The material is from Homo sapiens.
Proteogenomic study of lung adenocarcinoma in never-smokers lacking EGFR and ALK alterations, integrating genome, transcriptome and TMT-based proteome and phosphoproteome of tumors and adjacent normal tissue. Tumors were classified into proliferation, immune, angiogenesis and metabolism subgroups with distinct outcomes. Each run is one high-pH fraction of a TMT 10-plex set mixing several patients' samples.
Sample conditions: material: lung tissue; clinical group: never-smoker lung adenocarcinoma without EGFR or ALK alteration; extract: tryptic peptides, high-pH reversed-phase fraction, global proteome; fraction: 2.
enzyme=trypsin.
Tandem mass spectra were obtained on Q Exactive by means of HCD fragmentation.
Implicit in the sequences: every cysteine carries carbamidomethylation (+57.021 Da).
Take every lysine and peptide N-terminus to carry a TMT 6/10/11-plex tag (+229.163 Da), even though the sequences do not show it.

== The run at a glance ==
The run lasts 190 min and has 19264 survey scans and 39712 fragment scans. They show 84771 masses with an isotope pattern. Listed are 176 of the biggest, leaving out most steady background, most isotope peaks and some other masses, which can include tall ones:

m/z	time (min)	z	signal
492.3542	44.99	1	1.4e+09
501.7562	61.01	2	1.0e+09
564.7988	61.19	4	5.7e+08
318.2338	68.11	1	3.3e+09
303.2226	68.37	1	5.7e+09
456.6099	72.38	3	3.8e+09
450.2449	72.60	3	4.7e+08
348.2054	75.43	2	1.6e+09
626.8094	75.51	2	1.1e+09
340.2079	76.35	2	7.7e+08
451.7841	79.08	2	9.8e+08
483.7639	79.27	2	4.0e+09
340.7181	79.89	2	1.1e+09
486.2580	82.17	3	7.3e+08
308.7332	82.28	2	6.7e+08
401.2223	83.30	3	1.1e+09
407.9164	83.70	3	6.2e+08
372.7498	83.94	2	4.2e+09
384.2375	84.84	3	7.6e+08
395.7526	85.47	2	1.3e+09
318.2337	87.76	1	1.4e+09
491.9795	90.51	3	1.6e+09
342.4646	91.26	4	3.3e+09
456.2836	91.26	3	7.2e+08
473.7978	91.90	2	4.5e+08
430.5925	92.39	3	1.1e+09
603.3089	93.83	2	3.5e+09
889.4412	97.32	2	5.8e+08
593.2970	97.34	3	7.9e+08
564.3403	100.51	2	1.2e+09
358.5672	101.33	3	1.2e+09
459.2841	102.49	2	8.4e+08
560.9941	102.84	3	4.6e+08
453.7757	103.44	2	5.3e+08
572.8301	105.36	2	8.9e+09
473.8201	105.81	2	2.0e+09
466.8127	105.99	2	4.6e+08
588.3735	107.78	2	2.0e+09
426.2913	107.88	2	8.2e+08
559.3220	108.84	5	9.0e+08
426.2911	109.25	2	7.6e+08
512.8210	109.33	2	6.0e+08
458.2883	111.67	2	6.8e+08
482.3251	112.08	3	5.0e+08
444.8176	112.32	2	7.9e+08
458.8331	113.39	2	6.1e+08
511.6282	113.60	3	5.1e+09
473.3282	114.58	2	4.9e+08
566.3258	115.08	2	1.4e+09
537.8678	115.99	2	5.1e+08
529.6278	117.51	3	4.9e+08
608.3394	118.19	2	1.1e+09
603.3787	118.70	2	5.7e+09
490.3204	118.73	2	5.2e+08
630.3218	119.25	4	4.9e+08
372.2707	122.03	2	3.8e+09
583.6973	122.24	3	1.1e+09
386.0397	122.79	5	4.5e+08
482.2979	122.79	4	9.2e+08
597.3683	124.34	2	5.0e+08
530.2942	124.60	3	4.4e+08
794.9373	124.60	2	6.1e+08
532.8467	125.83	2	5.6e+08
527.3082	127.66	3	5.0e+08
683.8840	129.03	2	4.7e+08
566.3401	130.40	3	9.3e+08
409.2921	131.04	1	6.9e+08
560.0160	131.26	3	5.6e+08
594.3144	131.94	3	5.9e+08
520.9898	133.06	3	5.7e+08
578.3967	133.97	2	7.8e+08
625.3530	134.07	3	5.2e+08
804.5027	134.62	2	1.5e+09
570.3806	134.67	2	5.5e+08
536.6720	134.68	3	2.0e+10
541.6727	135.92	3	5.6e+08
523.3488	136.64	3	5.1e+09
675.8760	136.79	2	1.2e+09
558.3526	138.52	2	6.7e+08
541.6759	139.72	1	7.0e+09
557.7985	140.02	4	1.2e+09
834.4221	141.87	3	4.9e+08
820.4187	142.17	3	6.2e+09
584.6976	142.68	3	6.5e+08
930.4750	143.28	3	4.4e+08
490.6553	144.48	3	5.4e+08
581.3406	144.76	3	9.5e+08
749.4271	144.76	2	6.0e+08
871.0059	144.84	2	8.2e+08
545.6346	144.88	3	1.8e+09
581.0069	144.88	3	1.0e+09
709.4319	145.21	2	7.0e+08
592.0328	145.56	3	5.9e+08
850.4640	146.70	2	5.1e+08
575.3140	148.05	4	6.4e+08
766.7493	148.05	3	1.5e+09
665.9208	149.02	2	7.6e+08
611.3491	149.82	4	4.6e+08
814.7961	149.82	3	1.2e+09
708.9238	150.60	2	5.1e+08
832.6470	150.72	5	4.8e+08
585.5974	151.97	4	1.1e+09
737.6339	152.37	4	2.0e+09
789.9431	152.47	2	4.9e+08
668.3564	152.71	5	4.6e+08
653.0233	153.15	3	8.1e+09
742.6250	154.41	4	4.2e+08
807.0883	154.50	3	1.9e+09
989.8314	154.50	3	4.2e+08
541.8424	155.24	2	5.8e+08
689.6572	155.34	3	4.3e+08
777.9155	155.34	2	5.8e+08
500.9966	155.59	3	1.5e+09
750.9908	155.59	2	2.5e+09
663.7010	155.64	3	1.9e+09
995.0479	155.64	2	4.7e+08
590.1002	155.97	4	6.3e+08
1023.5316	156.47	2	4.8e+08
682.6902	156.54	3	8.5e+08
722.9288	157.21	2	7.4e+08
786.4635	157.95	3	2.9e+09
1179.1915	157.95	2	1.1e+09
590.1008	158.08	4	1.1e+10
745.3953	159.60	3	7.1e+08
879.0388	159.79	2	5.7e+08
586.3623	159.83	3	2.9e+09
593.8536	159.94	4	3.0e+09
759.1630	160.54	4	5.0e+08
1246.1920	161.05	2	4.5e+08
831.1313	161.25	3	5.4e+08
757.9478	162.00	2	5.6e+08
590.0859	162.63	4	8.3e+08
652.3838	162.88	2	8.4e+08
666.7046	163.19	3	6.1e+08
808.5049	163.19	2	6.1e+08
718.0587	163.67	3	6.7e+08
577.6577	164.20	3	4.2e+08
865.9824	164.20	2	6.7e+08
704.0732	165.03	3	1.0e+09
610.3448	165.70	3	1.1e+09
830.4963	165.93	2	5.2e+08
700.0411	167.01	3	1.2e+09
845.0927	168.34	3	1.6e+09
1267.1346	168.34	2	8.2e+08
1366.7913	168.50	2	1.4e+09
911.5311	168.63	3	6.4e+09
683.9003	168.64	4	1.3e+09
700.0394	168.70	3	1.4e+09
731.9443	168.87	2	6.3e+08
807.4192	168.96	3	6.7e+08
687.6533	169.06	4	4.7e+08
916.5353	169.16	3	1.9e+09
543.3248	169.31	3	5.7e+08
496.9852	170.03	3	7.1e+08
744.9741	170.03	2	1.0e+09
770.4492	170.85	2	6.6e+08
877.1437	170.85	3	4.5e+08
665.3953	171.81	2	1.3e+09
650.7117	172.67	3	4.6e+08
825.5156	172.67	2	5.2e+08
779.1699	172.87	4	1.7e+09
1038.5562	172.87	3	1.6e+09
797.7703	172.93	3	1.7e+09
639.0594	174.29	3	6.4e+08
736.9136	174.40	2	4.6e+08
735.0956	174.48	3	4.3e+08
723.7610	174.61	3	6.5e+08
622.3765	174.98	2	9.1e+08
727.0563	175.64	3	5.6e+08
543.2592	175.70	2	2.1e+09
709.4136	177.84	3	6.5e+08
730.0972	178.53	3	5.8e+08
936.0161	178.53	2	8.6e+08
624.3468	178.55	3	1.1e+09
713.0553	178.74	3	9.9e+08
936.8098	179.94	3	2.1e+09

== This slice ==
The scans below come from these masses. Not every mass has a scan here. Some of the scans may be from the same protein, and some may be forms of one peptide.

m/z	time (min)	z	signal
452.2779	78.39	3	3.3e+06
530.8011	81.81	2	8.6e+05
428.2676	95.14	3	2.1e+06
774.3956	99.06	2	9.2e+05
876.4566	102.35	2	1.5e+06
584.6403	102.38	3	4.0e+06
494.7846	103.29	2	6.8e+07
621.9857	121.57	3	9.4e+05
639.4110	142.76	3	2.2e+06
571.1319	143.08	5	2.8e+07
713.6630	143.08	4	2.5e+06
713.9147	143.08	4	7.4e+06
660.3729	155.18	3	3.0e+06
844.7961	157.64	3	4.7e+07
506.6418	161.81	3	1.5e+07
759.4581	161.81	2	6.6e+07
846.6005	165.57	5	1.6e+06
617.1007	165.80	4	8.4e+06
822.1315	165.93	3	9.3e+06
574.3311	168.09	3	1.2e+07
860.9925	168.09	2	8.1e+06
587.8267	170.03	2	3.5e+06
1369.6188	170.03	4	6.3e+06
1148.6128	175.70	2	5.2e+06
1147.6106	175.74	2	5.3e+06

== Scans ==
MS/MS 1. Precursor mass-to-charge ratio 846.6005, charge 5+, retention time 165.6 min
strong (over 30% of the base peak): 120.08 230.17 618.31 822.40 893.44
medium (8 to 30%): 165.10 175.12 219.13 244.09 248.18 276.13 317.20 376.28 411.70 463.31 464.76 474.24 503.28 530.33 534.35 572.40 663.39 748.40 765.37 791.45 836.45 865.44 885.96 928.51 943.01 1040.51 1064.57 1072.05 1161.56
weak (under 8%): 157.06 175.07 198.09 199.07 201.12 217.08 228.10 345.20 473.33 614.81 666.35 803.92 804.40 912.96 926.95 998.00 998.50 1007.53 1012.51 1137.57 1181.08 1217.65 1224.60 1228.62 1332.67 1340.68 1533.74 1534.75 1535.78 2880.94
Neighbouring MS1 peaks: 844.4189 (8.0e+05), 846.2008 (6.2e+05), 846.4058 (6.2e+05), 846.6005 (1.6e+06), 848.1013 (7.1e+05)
Fragment assignments: y1 376.28, y2 463.31, y3 534.35, y4 663.39, y5 791.45, y6 928.51, y6 2+ 464.76, b1 317.20, b2 503.28, b3 618.31, b5 822.40, b6 893.44, b7 1040.51, a6 865.44, a7 1012.51, internal-SS-H2O 157.06, internal-SS 175.07, internal-TD-H2O 199.07, internal-TD 217.08, internal-FQ 276.13, immonium F 120.08, intact tag 230.17
Plausible peptides:
* SWDFGAFQSSSATDSSMEEIFQHLM[+15.9949]AYHQEASK selected as M+2, 65%
* SWDFGAFQSSSATDSSM[+15.9949]EEIFQHLMAYHQEASK selected as M+2, 20%
The site of the modification is ambiguous.
From: Interferon-induced GTP-binding protein Mx1 (MX1, P20591)

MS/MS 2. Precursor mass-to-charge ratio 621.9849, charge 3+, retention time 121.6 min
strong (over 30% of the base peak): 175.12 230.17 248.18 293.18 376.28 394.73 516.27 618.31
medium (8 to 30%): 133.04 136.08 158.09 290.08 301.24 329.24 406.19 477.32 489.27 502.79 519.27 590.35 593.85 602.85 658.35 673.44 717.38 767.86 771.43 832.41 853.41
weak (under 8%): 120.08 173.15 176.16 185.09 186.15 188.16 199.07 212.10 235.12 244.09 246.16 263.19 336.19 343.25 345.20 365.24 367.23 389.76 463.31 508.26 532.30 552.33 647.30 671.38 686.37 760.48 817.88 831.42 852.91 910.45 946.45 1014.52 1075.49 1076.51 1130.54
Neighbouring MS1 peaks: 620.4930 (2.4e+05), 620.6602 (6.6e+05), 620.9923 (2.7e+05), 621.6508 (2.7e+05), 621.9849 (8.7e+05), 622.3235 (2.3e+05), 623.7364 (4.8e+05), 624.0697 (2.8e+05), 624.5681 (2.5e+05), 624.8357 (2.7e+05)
Fragment assignments: y1 175.12, y2 246.16, y3 406.19, y4 519.27, y6 2+ 394.73, y8 2+ 516.27, y12 2+ 767.86, b1 329.24, b2 489.27, b3 618.31, b4 717.38, b5 832.41, b6 946.45, b7 1075.49, y1-NH3 158.09, y5-NH3 658.35, y6-NH3 771.43, y8-NH3 1014.52, a1 301.24, internal-NE 244.09, internal-CE 290.08, immonium C(cam) 133.04, intact tag 230.17
Plausible peptides:
* VCEVDNELRICAR selected as M+1, 99%
From: Deoxynucleoside triphosphate triphosphohydrolase SAMHD1 (SAMHD1, Q9Y3Z3)

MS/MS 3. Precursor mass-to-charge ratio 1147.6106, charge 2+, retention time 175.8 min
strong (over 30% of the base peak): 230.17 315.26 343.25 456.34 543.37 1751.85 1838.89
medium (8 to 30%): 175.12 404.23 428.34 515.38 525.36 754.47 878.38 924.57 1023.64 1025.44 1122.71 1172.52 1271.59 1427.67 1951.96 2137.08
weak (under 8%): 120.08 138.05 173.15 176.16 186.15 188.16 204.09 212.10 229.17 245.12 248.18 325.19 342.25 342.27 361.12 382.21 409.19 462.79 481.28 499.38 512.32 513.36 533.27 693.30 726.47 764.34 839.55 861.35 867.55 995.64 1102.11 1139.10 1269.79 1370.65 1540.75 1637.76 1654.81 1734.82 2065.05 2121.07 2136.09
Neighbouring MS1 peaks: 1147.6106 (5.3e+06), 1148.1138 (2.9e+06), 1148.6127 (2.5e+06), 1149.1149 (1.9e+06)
Fragment assignments: y1 175.12, y4 404.23, y5 533.27, y6 693.30, y7 764.34, y8 878.38, y9 1025.44, y10 1172.52, y11 1271.59, y12 1370.65, y13 1427.67, y14 1540.75, y15 1654.81, y16 1751.85, y17 1838.89, y18 1951.96, b1 343.25, b2 456.34, b3 543.37, b5 754.47, b6 867.55, b7 924.57, b8 1023.64, b9 1122.71, b10 1269.79, y2-NH3 245.12, y8-NH3 861.35, y15-NH3 1637.76, y16-NH3 1734.82, b3-H2O 525.36, a1 315.26, a2 428.34, a3 515.38, a5 726.47, a6 839.55, a8 995.64, prec-NH3 2+ 1139.10, internal-PN 212.10, internal-PNL 325.19, internal-ACE 361.12, internal-PNLG 382.21, internal-FFN 409.19, internal-PNLGV 481.28, immonium F 120.08, intact tag 230.17
Plausible peptides:
* LISPNLGVVFFNACEAASR, 99%
From: Microtubule-associated protein 1S (MAP1S, Q66K74)

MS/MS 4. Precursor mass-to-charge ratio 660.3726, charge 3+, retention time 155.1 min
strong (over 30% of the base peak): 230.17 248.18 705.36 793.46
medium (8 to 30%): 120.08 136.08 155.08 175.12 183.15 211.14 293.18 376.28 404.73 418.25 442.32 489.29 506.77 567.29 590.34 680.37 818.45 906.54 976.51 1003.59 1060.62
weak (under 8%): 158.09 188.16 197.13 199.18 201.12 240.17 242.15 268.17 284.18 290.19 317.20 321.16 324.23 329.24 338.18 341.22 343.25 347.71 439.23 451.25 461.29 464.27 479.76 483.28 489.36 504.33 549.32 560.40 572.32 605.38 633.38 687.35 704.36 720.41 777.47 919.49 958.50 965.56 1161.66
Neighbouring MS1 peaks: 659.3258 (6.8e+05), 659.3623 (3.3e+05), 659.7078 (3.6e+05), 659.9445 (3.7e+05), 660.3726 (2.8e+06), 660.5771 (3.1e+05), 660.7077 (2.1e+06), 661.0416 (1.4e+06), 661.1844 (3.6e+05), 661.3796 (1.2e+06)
Fragment assignments: y1 175.12, y2 338.18, y3 439.23, y4 567.29, y5 680.37, y6 793.46, y7 906.54, y8 1003.59, y9 1060.62, y10 1161.66, b1 317.20, b2 418.25, b3 489.29, b4 590.34, b5 705.36, b6 818.45, b7 919.49, b8 976.51, y1-NH3 158.09, y2-NH3 321.16, b4-H2O 572.32, b5-H2O 687.35, b8-H2O 958.50, a3 461.29, internal-GP 155.08, internal-PI-CO 183.15, internal-PI 211.14, internal-LQ 242.15, internal-GPI 268.17, internal-PII 324.23, immonium Y 136.08, intact tag 230.17
Plausible peptides:
* STATDITGPIILQTYR, 99%
From: Putative neutrophil cytosol factor 1B (NCF1B, A6NI72) (or a close relative)

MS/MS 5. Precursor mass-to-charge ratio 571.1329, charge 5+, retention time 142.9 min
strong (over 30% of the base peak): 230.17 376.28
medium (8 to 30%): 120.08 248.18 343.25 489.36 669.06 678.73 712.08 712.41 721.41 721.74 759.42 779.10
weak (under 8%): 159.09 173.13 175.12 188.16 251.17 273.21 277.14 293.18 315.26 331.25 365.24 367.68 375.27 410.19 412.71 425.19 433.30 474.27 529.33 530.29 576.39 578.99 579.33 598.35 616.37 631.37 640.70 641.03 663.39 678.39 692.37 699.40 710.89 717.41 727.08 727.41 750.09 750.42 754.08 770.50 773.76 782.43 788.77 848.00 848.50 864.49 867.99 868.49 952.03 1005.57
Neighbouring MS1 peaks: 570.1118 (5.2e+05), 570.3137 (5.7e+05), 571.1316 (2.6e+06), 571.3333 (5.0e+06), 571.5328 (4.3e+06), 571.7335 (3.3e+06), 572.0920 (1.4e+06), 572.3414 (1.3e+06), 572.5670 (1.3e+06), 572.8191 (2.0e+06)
Fragment assignments: y1 376.28, y2 489.36, y3 576.39, y13 2+ 848.00, y15 3+ 663.39, y16 3+ 712.41, b1 343.25, b2 529.33, b3 616.37, b4 717.41, b5 864.49, b7 2+ 579.33, b9 2+ 692.37, b14 3+ 640.70, b15 3+ 678.39, b16 3+ 721.41, b17 3+ 759.42, b3-H2O 598.35, b4-H2O 699.40, b12-NH3 2+ 867.99, b14-NH3 2+ 952.03, a1 315.26, immonium F 120.08, immonium W 159.09, intact tag 230.17, b14 3+ M+1 641.03, b15 3+ M+1 678.73, b16 3+ M+1 721.74, y13 2+ M+1 848.50, b12-NH3 2+ M+1 868.49
Plausible peptides:
* LWSTFHRPELVRPALENSLK, 99%
From: Aldo-keto reductase family 1 member C3 (AKR1C3, P42330)

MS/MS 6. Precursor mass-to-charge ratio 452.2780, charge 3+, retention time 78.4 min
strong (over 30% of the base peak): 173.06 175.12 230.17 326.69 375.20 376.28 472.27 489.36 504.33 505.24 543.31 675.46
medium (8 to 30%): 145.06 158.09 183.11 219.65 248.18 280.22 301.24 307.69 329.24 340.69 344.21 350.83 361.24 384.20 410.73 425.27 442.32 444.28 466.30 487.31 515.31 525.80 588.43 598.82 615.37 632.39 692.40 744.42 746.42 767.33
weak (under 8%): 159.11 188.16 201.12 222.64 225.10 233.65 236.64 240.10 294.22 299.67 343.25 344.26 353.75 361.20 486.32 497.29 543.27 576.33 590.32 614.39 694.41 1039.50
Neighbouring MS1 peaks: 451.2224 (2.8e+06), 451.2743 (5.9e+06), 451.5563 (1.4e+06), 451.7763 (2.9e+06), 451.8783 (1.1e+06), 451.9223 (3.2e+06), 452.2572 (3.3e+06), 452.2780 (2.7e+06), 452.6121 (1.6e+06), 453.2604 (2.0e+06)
Fragment assignments: y1 376.28, y2 489.36, y3 588.43, y4 675.46, b1 344.21, b2 472.27, b3 543.31, b4 2+ 340.69, b5 2+ 384.20, b5-H2O 2+ 375.20, a2 444.28, a3 515.31, internal-HS 225.10, intact tag 230.17
Plausible peptides:
* NQAHSVLK, 99%
From: PHD finger protein 3 (PHF3, Q92576)

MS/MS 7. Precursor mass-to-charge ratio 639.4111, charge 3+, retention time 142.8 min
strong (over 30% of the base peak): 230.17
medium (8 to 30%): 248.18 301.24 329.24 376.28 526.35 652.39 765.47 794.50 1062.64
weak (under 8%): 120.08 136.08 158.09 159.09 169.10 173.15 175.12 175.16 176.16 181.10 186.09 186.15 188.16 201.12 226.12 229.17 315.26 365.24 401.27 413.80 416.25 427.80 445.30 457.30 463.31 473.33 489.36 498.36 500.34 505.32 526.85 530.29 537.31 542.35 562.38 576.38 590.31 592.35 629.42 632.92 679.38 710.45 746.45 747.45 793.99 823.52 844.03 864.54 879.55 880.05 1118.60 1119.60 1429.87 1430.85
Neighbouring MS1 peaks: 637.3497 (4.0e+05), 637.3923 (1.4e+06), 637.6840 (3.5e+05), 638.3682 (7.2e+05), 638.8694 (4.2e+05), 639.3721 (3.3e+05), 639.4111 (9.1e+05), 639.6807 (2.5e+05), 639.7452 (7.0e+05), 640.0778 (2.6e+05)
Fragment assignments: y1 376.28, y2 505.32, y3 652.39, y4 765.47, y5 864.54, y7 1062.64, y8 2+ 710.45, y10 2+ 794.50, b1 329.24, b4 2+ 427.80, b6 2+ 526.85, b7 2+ 576.38, b8 2+ 632.92, a1 301.24, internal-PAK 526.35, internal-PAKPTV 823.52, immonium F 120.08, intact tag 230.17
Plausible peptides:
* VPAKPTVLFEK, 99%
From: Microtubule-associated protein 1S (MAP1S, Q66K74)

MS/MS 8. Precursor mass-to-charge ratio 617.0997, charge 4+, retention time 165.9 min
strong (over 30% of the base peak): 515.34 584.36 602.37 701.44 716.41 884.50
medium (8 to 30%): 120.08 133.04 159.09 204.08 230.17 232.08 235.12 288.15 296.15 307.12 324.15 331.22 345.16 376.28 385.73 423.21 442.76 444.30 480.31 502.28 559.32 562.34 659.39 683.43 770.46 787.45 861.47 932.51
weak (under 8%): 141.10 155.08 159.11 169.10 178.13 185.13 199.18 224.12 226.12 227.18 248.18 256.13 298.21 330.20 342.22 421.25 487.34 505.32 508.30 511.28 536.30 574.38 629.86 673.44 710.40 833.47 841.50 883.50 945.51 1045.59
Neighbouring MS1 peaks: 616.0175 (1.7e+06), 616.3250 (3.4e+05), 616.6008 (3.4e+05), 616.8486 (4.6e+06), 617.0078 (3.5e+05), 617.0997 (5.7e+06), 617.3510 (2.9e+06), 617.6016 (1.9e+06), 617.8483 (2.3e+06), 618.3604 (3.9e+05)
Fragment assignments: y1 376.28, y2 505.32, y3 562.34, y4 659.39, y4 2+ 330.20, y5 716.41, y6 787.45, y7 884.50, y7 2+ 442.76, y8 2+ 511.28, y11 2+ 710.40, b1 331.22, b2 444.30, b3 515.34, b4 602.37, b5 701.44, b6 861.47, b7 932.51, b8 1045.59, y8-H2O 2+ 502.28, b4-H2O 584.36, b5-H2O 683.43, a3 487.34, a4 574.38, a5 673.44, a6 833.47, internal-PA-CO 141.10, internal-GP 155.08, internal-PA 169.10, internal-LA 185.13, internal-LL-CO 199.18, internal-CA-CO 204.08, internal-PAG 226.12, internal-LL 227.18, internal-CA 232.08, internal-HP 235.12, internal-WH-CO 296.15, internal-ALL 298.21, internal-WH 324.15, internal-CAL 345.16, internal-VWH 423.21, internal-LVWH 536.30, immonium C(cam) 133.04, immonium W 159.09, intact tag 230.17
Plausible peptides:
* TLASVCALLVWHPAGPGEK selected as M+1, 99%
From: Microtubule-associated protein 1S (MAP1S, Q66K74)

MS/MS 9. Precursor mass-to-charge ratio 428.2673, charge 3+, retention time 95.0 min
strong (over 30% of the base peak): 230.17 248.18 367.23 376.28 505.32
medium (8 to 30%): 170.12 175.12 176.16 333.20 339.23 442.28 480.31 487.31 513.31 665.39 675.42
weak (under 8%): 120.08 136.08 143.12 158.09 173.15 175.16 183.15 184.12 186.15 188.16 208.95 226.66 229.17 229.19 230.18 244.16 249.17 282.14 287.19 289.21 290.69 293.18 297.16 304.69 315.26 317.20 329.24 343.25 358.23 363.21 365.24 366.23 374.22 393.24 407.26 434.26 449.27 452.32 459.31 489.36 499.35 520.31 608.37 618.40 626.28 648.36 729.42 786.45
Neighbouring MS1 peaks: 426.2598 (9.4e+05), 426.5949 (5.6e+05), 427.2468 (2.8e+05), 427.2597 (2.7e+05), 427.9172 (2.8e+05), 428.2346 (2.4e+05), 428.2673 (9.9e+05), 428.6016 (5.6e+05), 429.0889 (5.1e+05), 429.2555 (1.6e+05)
Fragment assignments: y1 376.28, y2 505.32, y3 618.40, y4 675.42, b1 367.23, b1 2+ 184.12, b2 480.31, b3 608.37, b3 2+ 304.69, b4 665.39, b4 2+ 333.20, y2-H2O 487.31, y2-H2O 2+ 244.16, y5-NH3 786.45, y5-H2O 2+ 393.24, b4-NH3 648.36, a1 339.23, a2 452.32, intact tag 230.17
Plausible peptides:
* HIQGLEK, 99%
From: Eukaryotic translation initiation factor 2D (EIF2D, P41214)

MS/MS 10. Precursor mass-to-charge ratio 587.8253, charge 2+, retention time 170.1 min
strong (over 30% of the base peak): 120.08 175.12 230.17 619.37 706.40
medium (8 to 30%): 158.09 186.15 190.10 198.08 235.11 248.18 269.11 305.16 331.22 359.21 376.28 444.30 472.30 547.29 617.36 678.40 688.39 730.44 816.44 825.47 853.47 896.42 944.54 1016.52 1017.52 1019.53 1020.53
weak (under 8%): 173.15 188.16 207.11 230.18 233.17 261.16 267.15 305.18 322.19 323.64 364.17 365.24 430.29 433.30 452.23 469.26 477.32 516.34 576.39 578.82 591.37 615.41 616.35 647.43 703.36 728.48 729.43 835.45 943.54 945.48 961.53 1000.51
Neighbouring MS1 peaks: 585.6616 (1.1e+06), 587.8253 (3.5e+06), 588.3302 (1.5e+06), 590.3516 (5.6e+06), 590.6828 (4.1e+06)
Fragment assignments: y1 175.12, y2 322.19, y3 469.26, y5 703.36, y6 816.44, b1 359.21, b2 472.30, b3 619.37, b4 706.40, b5 853.47, y1-NH3 158.09, y2-NH3 305.16, y3-NH3 452.23, b4-H2O 688.39, b5-H2O 835.45, a1 331.22, a2 444.30, a3 591.37, a4 678.40, a5 825.47, prec-H2O 2+ 578.82, internal-FS-CO 207.11, internal-LF-CO 233.17, internal-FS 235.11, internal-LF 261.16, immonium F 120.08, intact tag 230.17
Plausible peptides:
* ELFSFFR, 99%
From: PHD finger protein 3 (PHF3, Q92576)

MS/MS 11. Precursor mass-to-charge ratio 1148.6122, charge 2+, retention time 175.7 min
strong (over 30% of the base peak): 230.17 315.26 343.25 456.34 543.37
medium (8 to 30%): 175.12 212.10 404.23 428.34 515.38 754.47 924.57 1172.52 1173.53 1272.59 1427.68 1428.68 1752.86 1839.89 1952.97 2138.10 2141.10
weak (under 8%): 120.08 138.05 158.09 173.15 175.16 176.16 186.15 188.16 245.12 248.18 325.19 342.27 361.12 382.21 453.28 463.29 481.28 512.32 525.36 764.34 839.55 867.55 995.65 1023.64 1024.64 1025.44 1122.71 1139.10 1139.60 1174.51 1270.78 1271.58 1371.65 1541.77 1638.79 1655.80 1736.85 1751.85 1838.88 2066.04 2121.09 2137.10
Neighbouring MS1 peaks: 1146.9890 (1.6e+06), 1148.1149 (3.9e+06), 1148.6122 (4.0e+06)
Fragment assignments: y1 175.12, y4 404.23, y7 764.34, y9 1025.44, y10 1172.52, y11 1271.58, y13 1427.68, y16 1751.85, y17 1838.88, b1 343.25, b2 456.34, b3 543.37, b5 754.47, b6 867.55, b7 924.57, b8 1023.64, b9 1122.71, y1-NH3 158.09, y2-NH3 245.12, b3-H2O 525.36, a1 315.26, a2 428.34, a3 515.38, a6 839.55, a8 995.65, prec-NH3 2+ 1139.10, internal-PN 212.10, internal-PNL 325.19, internal-ACE 361.12, internal-PNLG 382.21, internal-PNLGV 481.28, immonium F 120.08, intact tag 230.17, b8 M+1 1024.64, prec-NH3 2+ M+1 1139.60, y10 M+1 1173.53, y11 M+1 1272.59, y13 M+1 1428.68, y16 M+1 1752.86, y17 M+1 1839.89
Plausible peptides:
* LISPNLGVVFFNACEAASR selected as M+2, 99%
From: Microtubule-associated protein 1S (MAP1S, Q66K74)

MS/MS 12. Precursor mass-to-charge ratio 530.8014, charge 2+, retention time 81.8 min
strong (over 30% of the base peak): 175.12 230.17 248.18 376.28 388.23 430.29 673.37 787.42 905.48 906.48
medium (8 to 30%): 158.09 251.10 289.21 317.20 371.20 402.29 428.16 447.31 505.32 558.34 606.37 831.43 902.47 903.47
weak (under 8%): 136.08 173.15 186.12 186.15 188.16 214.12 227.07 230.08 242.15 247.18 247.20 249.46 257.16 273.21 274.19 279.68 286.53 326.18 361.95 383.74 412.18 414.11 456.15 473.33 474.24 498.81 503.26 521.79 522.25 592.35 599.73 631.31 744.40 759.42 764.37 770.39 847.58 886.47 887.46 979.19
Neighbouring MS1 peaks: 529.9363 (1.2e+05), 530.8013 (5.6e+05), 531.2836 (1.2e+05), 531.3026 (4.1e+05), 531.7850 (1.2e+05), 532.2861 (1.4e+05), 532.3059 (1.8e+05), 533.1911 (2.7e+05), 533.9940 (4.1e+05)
Fragment assignments: y1 175.12, y2 274.19, y3 388.23, y4 503.26, y5 631.31, y6 744.40, b1 317.20, b2 430.29, b3 558.34, b4 673.37, b5 787.42, y1-NH3 158.09, y2-NH3 257.16, y3-NH3 371.20, b5-NH3 770.39, a1 289.21, a2 402.29, a5 759.42, prec-H2O 2+ 521.79, internal-NV-CO 186.12, internal-NV 214.12, internal-N[+0.9840]N 230.08, internal-IQ 242.15, intact tag 230.17
Plausible peptides:
* SIQN[+0.9840]NVR, 99%
From: Inter-alpha-trypsin inhibitor heavy chain H4 (ITIH4, Q14624)

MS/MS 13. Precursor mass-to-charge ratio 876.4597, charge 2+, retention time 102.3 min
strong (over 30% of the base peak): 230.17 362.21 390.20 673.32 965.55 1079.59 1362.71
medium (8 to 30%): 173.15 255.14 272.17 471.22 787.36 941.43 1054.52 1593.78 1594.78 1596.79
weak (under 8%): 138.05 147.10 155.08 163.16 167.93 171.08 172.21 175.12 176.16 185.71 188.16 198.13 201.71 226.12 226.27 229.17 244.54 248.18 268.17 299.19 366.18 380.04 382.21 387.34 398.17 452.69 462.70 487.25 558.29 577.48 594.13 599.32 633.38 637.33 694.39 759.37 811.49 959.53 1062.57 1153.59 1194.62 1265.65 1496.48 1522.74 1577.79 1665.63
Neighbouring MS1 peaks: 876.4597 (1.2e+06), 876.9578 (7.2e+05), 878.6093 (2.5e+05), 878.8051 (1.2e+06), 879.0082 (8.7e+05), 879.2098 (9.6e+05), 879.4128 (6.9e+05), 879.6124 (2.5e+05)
Fragment assignments: y1 175.12, y2 272.17, y5 599.32, y9 965.55, y10 1079.59, y11 1194.62, y12 1265.65, y13 1362.71, b1 390.20, b2 487.25, b3 558.29, b4 673.32, b5 787.36, b7 941.43, b8 1054.52, b9 1153.59, b13 1577.79, y2-NH3 255.14, y10-NH3 1062.57, a1 362.21, a5 759.37, internal-PG 155.08, internal-QP 226.12, internal-PGL 268.17, internal-NPGL 382.21, internal-PADN 398.17, intact tag 230.17
Plausible peptides:
* CPADNPGLVQAQPR, 99%
From: Tensin-3 (TNS3, Q68CZ2)

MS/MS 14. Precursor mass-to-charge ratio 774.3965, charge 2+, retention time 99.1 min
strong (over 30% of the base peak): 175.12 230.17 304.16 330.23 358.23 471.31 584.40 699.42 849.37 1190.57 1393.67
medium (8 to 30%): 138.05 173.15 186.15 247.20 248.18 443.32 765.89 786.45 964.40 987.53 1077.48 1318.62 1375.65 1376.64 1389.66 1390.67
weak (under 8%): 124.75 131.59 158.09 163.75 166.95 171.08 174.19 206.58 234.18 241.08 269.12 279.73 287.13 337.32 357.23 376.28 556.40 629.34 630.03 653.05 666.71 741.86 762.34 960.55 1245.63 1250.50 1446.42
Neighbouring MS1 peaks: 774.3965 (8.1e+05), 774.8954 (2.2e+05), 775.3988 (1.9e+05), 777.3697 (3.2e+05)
Fragment assignments: y1 175.12, y2 304.16, y6 762.34, y7 849.37, y8 964.40, y9 1077.48, y10 1190.57, b1 358.23, b2 471.31, b3 584.40, b4 699.42, b5 786.45, b7 987.53, y1-NH3 158.09, y2-NH3 287.13, a1 330.23, a2 443.32, a3 556.40, prec-NH3 2+ 765.89, intact tag 230.17
Plausible peptides:
* QLLDSSNQEER, 99%
From: Inter-alpha-trypsin inhibitor heavy chain H4 (ITIH4, Q14624)

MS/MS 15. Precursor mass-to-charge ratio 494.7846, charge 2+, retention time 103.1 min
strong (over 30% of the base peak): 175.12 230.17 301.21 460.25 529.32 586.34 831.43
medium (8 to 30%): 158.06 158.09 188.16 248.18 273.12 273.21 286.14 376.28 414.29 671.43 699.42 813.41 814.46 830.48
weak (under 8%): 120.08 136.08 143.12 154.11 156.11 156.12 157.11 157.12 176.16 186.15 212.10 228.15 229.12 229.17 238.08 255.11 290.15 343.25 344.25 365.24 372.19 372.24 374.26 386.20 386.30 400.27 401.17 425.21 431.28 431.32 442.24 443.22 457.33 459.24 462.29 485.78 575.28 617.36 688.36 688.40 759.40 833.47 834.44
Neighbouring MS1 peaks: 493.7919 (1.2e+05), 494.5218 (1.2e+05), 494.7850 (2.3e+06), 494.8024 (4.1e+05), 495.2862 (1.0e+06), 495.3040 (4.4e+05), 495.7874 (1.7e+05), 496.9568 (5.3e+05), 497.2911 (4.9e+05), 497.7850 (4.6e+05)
Fragment assignments: y1 175.12, y2 290.15, y4 460.25, y5 575.28, y6 688.36, b1 301.21, b2 414.29, b3 529.32, b4 586.34, b5 699.42, y1-H2O 157.11, y1-NH3 158.09, y2-NH3 273.12, y3-NH3 386.20, y4-H2O 442.24, y4-NH3 443.22, a1 273.21, a2 386.30, a5 671.43, prec-H2O 2+ 485.78, internal-ID 229.12, internal-IDG 286.14, internal-DGLD 401.17, intact tag 230.17
Plausible peptides:
* AIDGLDR, 99%
From: Aldo-keto reductase family 1 member C3 (AKR1C3, P42330)

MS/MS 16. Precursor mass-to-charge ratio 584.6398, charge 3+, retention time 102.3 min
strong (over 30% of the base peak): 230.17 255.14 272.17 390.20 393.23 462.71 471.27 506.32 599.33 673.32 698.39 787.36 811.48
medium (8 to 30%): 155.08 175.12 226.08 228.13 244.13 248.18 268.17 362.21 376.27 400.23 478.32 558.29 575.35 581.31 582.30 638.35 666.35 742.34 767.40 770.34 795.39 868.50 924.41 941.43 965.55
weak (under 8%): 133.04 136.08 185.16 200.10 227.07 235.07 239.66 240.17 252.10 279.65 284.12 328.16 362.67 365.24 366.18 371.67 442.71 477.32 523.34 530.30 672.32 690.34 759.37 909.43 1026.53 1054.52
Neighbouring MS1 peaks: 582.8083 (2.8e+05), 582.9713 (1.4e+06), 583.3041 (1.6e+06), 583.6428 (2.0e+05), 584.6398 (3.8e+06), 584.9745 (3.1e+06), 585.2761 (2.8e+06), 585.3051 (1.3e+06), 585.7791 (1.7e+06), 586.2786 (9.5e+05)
Same neutral mass as scan 13, at another charge and at about the same time. The peaks in common include scan 13's b4, b5, b7, b8, y1, y2, y5 and y9.
Fragment assignments: y1 175.12, y2 272.17, y3 400.23, y4 471.27, y5 599.33, y6 698.39, y7 811.48, y8 868.50, y9 965.55, b1 390.20, b3 558.29, b4 673.32, b5 787.36, b7 941.43, b8 1054.52, y2-NH3 255.14, y5-NH3 582.30, b5-NH3 770.34, b7-NH3 924.41, a1 362.21, a3 530.30, a5 759.37, a8 1026.53, internal-PG 155.08, internal-QA 200.10, internal-VQ 228.13, internal-PGL 268.17, internal-PAD 284.12, internal-QAQ 328.16, immonium C(cam) 133.04, intact tag 230.17
Plausible peptides:
* CPADNPGLVQAQPR, 99%
From: Tensin-3 (TNS3, Q68CZ2)

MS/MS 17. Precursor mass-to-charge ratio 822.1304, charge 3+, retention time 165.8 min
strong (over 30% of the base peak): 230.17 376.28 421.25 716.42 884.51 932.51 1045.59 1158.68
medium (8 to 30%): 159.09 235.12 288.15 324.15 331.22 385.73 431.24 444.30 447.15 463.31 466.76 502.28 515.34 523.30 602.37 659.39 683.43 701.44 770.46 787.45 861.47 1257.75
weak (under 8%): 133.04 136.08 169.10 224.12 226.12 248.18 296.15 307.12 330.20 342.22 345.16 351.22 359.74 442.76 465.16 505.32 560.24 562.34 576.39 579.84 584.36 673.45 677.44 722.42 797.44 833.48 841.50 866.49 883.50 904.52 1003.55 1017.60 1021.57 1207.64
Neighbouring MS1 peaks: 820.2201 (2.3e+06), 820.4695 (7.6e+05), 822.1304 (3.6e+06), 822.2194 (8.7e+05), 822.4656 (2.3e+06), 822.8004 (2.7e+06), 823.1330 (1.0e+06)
Fragment assignments: y1 376.28, y2 505.32, y3 562.34, y4 659.39, y4 2+ 330.20, y5 716.42, y6 787.45, y7 884.51, y7 2+ 442.76, y8 1021.57, y9 1207.64, b1 331.22, b2 444.30, b3 515.34, b4 602.37, b5 701.44, b6 861.47, b7 932.51, b8 1045.59, b9 1158.68, b10 1257.75, y7-H2O 866.49, y8-H2O 1003.55, y8-H2O 2+ 502.28, b4-H2O 584.36, b5-H2O 683.43, a5 673.45, a6 833.48, a7 904.52, a8 1017.60, internal-PA 169.10, internal-PAG 226.12, internal-HP 235.12, internal-WH-CO 296.15, internal-WH 324.15, internal-CAL 345.16, immonium C(cam) 133.04, immonium W 159.09, intact tag 230.17
Plausible peptides:
* TLASVCALLVWHPAGPGEK, 99%
From: Microtubule-associated protein 1S (MAP1S, Q66K74)

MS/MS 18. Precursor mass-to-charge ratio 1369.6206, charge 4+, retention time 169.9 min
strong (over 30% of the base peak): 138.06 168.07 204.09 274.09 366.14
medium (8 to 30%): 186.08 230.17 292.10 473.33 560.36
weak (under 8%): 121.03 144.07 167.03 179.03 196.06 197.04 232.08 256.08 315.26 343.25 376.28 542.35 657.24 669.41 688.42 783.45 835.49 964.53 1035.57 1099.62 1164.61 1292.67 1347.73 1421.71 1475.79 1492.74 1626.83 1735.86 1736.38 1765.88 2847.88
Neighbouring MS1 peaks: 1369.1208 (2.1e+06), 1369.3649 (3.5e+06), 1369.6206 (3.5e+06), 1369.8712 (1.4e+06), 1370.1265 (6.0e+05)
Fragment assignments: none
Plausible peptides: not identified

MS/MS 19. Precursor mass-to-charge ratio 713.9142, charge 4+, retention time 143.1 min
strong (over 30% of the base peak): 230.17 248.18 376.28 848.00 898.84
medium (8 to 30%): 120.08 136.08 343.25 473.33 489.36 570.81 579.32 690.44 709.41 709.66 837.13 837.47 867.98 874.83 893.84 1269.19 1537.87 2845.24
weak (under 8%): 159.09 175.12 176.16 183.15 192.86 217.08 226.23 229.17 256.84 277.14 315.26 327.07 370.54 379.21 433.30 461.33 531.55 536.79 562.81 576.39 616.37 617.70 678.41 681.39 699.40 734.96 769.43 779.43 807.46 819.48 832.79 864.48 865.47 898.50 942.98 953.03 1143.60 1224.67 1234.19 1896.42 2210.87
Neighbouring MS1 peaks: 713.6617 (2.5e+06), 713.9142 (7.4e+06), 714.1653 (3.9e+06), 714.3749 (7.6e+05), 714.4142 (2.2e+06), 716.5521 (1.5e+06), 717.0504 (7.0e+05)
Fragment assignments: y1 376.28, y2 489.36, y3 576.39, y4 690.44, y5 819.48, y10 2+ 678.41, y11 2+ 734.96, y13 2+ 848.00, y14 3+ 617.70, y19 3+ 837.13, b1 343.25, b3 616.37, b5 864.48, b7 2+ 579.32, b4-H2O 699.40, b7-NH3 2+ 570.81, b12-NH3 2+ 867.98, a1 315.26, prec-NH3 4+ 709.41, immonium F 120.08, immonium W 159.09, intact tag 230.17, prec-NH3 4+ M+1 709.66, y19 3+ M+1 837.47
Plausible peptides:
* LWSTFHRPELVRPALENSLK selected as M+1, 99%
From: Aldo-keto reductase family 1 member C3 (AKR1C3, P42330)

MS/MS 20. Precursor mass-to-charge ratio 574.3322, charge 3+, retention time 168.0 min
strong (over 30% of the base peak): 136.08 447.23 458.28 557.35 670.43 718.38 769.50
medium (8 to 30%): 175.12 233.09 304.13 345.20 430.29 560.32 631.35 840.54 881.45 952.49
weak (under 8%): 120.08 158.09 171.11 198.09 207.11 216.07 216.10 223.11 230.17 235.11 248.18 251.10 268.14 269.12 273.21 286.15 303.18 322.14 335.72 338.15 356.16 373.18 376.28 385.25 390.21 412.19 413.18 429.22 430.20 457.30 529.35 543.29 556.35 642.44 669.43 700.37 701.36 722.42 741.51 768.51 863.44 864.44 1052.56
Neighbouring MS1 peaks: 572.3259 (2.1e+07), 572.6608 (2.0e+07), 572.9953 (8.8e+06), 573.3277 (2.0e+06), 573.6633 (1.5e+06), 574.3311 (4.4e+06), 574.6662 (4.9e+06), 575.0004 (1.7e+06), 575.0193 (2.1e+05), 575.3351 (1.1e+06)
Fragment assignments: y1 175.12, y2 303.18, y3 390.21, y4 447.23, y5 560.32, y6 631.35, y7 718.38, y8 881.45, y9 952.49, b1 345.20, b2 458.28, b3 557.35, b4 670.43, b5 769.50, b6 840.54, y1-NH3 158.09, y2-NH3 286.15, y3-NH3 373.18, y4-H2O 429.22, y4-NH3 430.20, y5-NH3 543.29, y7-H2O 700.37, y7-NH3 701.36, y8-H2O 863.44, a2 430.29, a3 529.35, a4 642.44, a5 741.51, internal-VA 171.11, internal-SQ-H2O 198.09, internal-AY-CO 207.11, internal-SQ 216.10, internal-YS-CO 223.11, internal-YS-H2O 233.09, internal-AY 235.11, internal-YS 251.10, internal-AYS-H2O 304.13, internal-AYS 322.14, immonium Y 136.08, intact tag 230.17, y8-H2O M+1 864.44
Plausible peptides:
* DIVLVAYSALGSQR, 99%
From: Aldo-keto reductase family 1 member C3 (AKR1C3, P42330) (or a close relative)

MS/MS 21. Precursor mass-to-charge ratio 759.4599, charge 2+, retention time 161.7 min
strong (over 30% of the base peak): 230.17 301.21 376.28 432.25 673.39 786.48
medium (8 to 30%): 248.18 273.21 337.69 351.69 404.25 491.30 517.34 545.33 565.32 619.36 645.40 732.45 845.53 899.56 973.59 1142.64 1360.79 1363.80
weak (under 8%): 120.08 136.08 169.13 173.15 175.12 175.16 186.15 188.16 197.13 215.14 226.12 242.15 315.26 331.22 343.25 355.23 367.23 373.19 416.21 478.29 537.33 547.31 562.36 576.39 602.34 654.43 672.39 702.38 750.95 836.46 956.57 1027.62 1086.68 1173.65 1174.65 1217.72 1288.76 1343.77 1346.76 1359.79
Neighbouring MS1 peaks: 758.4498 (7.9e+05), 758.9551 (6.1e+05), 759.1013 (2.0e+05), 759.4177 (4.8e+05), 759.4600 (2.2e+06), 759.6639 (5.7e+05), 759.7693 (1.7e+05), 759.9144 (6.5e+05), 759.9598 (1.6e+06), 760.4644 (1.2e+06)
Fragment assignments: y1 376.28, y2 491.30, y3 619.36, y4 732.45, y5 845.53, y6 973.59, y7 1086.68, y8 1217.72, b1 301.21, b2 432.25, b3 545.33, b4 673.39, b5 786.48, b6 899.56, b7 1027.62, b8 1142.64, y3-NH3 602.34, y6-NH3 956.57, a1 273.21, a2 404.25, a3 517.34, a4 645.40, prec-NH3 2+ 750.95, internal-LQ 242.15, internal-LQL 355.23, internal-MLQ 373.19, intact tag 230.17
Plausible peptides:
* AMLQLLQDK, 99%
From: Interferon-induced GTP-binding protein Mx1 (MX1, P20591)

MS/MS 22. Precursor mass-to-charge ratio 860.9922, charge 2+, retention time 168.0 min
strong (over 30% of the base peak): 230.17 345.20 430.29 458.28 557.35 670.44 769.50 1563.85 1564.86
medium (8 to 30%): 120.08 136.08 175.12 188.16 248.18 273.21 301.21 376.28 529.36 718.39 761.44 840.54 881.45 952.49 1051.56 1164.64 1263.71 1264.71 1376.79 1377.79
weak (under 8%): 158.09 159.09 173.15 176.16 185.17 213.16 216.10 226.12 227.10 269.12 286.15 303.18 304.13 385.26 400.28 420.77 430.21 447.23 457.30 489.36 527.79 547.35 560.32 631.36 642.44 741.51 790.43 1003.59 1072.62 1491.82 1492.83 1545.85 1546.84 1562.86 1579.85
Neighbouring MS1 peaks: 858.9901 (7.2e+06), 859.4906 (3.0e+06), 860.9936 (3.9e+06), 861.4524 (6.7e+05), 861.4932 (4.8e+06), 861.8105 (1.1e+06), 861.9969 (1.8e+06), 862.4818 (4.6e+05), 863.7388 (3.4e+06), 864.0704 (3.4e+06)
Same neutral mass as scan 20, in a different charge state and at about the same time. Recurring here: scan 20's y1, y2, y4, y5, y6, y7, y8 and y9.
Fragment assignments: y1 175.12, y2 303.18, y4 447.23, y5 560.32, y6 631.36, y7 718.39, y8 881.45, y9 952.49, y10 1051.56, y11 1164.64, y12 1263.71, y13 1376.79, b1 345.20, b2 458.28, b3 557.35, b4 670.44, b5 769.50, b6 840.54, y1-NH3 158.09, y2-NH3 286.15, y4-NH3 430.21, b8-H2O 1072.62, a2 430.29, a3 529.36, a4 642.44, a5 741.51, internal-IV-CO 185.17, internal-IV 213.16, internal-SQ 216.10, immonium Y 136.08, intact tag 230.17, y12 M+1 1264.71, y13 M+1 1377.79
Plausible peptides:
* DIVLVAYSALGSQR, 99%
From: Aldo-keto reductase family 1 member C3 (AKR1C3, P42330) (or a close relative)

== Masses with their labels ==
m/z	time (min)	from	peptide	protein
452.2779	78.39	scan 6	NQAHSVLK	PHF3
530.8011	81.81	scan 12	SIQN[+0.9840]NVR	ITIH4
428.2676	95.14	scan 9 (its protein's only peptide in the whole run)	HIQGLEK	EIF2D (rests on one peptide)
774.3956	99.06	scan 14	QLLDSSNQEER	ITIH4
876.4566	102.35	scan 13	CPADNPGLVQAQPR	TNS3
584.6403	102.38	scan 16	CPADNPGLVQAQPR	TNS3
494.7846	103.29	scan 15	AIDGLDR	AKR1C3
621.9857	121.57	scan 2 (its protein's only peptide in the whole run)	VCEVDNELRICAR selected as M+1	SAMHD1 (rests on one peptide)
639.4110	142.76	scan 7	VPAKPTVLFEK	MAP1S
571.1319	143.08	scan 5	LWSTFHRPELVRPALENSLK	AKR1C3
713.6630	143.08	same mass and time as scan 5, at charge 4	LWSTFHRPELVRPALENSLK	AKR1C3
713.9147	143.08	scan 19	LWSTFHRPELVRPALENSLK selected as M+1	AKR1C3
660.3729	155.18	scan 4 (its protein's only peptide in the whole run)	STATDITGPIILQTYR	NCF1B (or a close relative) (rests on one peptide)
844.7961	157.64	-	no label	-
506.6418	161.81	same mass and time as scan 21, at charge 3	AMLQLLQDK	MX1
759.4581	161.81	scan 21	AMLQLLQDK	MX1
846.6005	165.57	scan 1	SWDFGAFQSSSATDSSMEEIFQHLM[+15.9949]AYHQEASK selected as M+2 (site uncertain)	MX1
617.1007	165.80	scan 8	TLASVCALLVWHPAGPGEK selected as M+1	MAP1S
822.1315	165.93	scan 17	TLASVCALLVWHPAGPGEK	MAP1S
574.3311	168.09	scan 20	DIVLVAYSALGSQR	AKR1C3 (or a close relative)
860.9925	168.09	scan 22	DIVLVAYSALGSQR	AKR1C3 (or a close relative)
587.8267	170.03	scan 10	ELFSFFR	PHF3
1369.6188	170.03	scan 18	no label	-
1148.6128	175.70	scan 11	LISPNLGVVFFNACEAASR selected as M+2	MAP1S
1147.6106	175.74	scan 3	LISPNLGVVFFNACEAASR	MAP1S

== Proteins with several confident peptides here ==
- Scans 1 and 21: 2 peptides of Interferon-induced GTP-binding protein Mx1 (MX1, P20591). These scans cover residues 558-590 and 615-623 of its 662 residues.
- Scans 3, 7, 8, 11 and 17: 3 peptides of Microtubule-associated protein 1S (MAP1S, Q66K74). These scans cover residues 329-347, 377-387 and 408-426 of its 1059 residues.
- Scans 5, 15, 19, 20 and 22: 3 peptides of Aldo-keto reductase family 1 member C3 (AKR1C3, P42330). These scans cover residues 85-104, 210-223 and 295-301 of its 323 residues. 1 of the peptides could also come from a close relative.
- Scans 6 and 10: 2 peptides of PHD finger protein 3 (PHF3, Q92576). These scans cover residues 570-577 and 965-971 of its 2039 residues.
- Scans 12 and 14: 2 peptides of Inter-alpha-trypsin inhibitor heavy chain H4 (ITIH4, Q14624). These scans cover residues 361-371 and 397-403 of its 930 residues.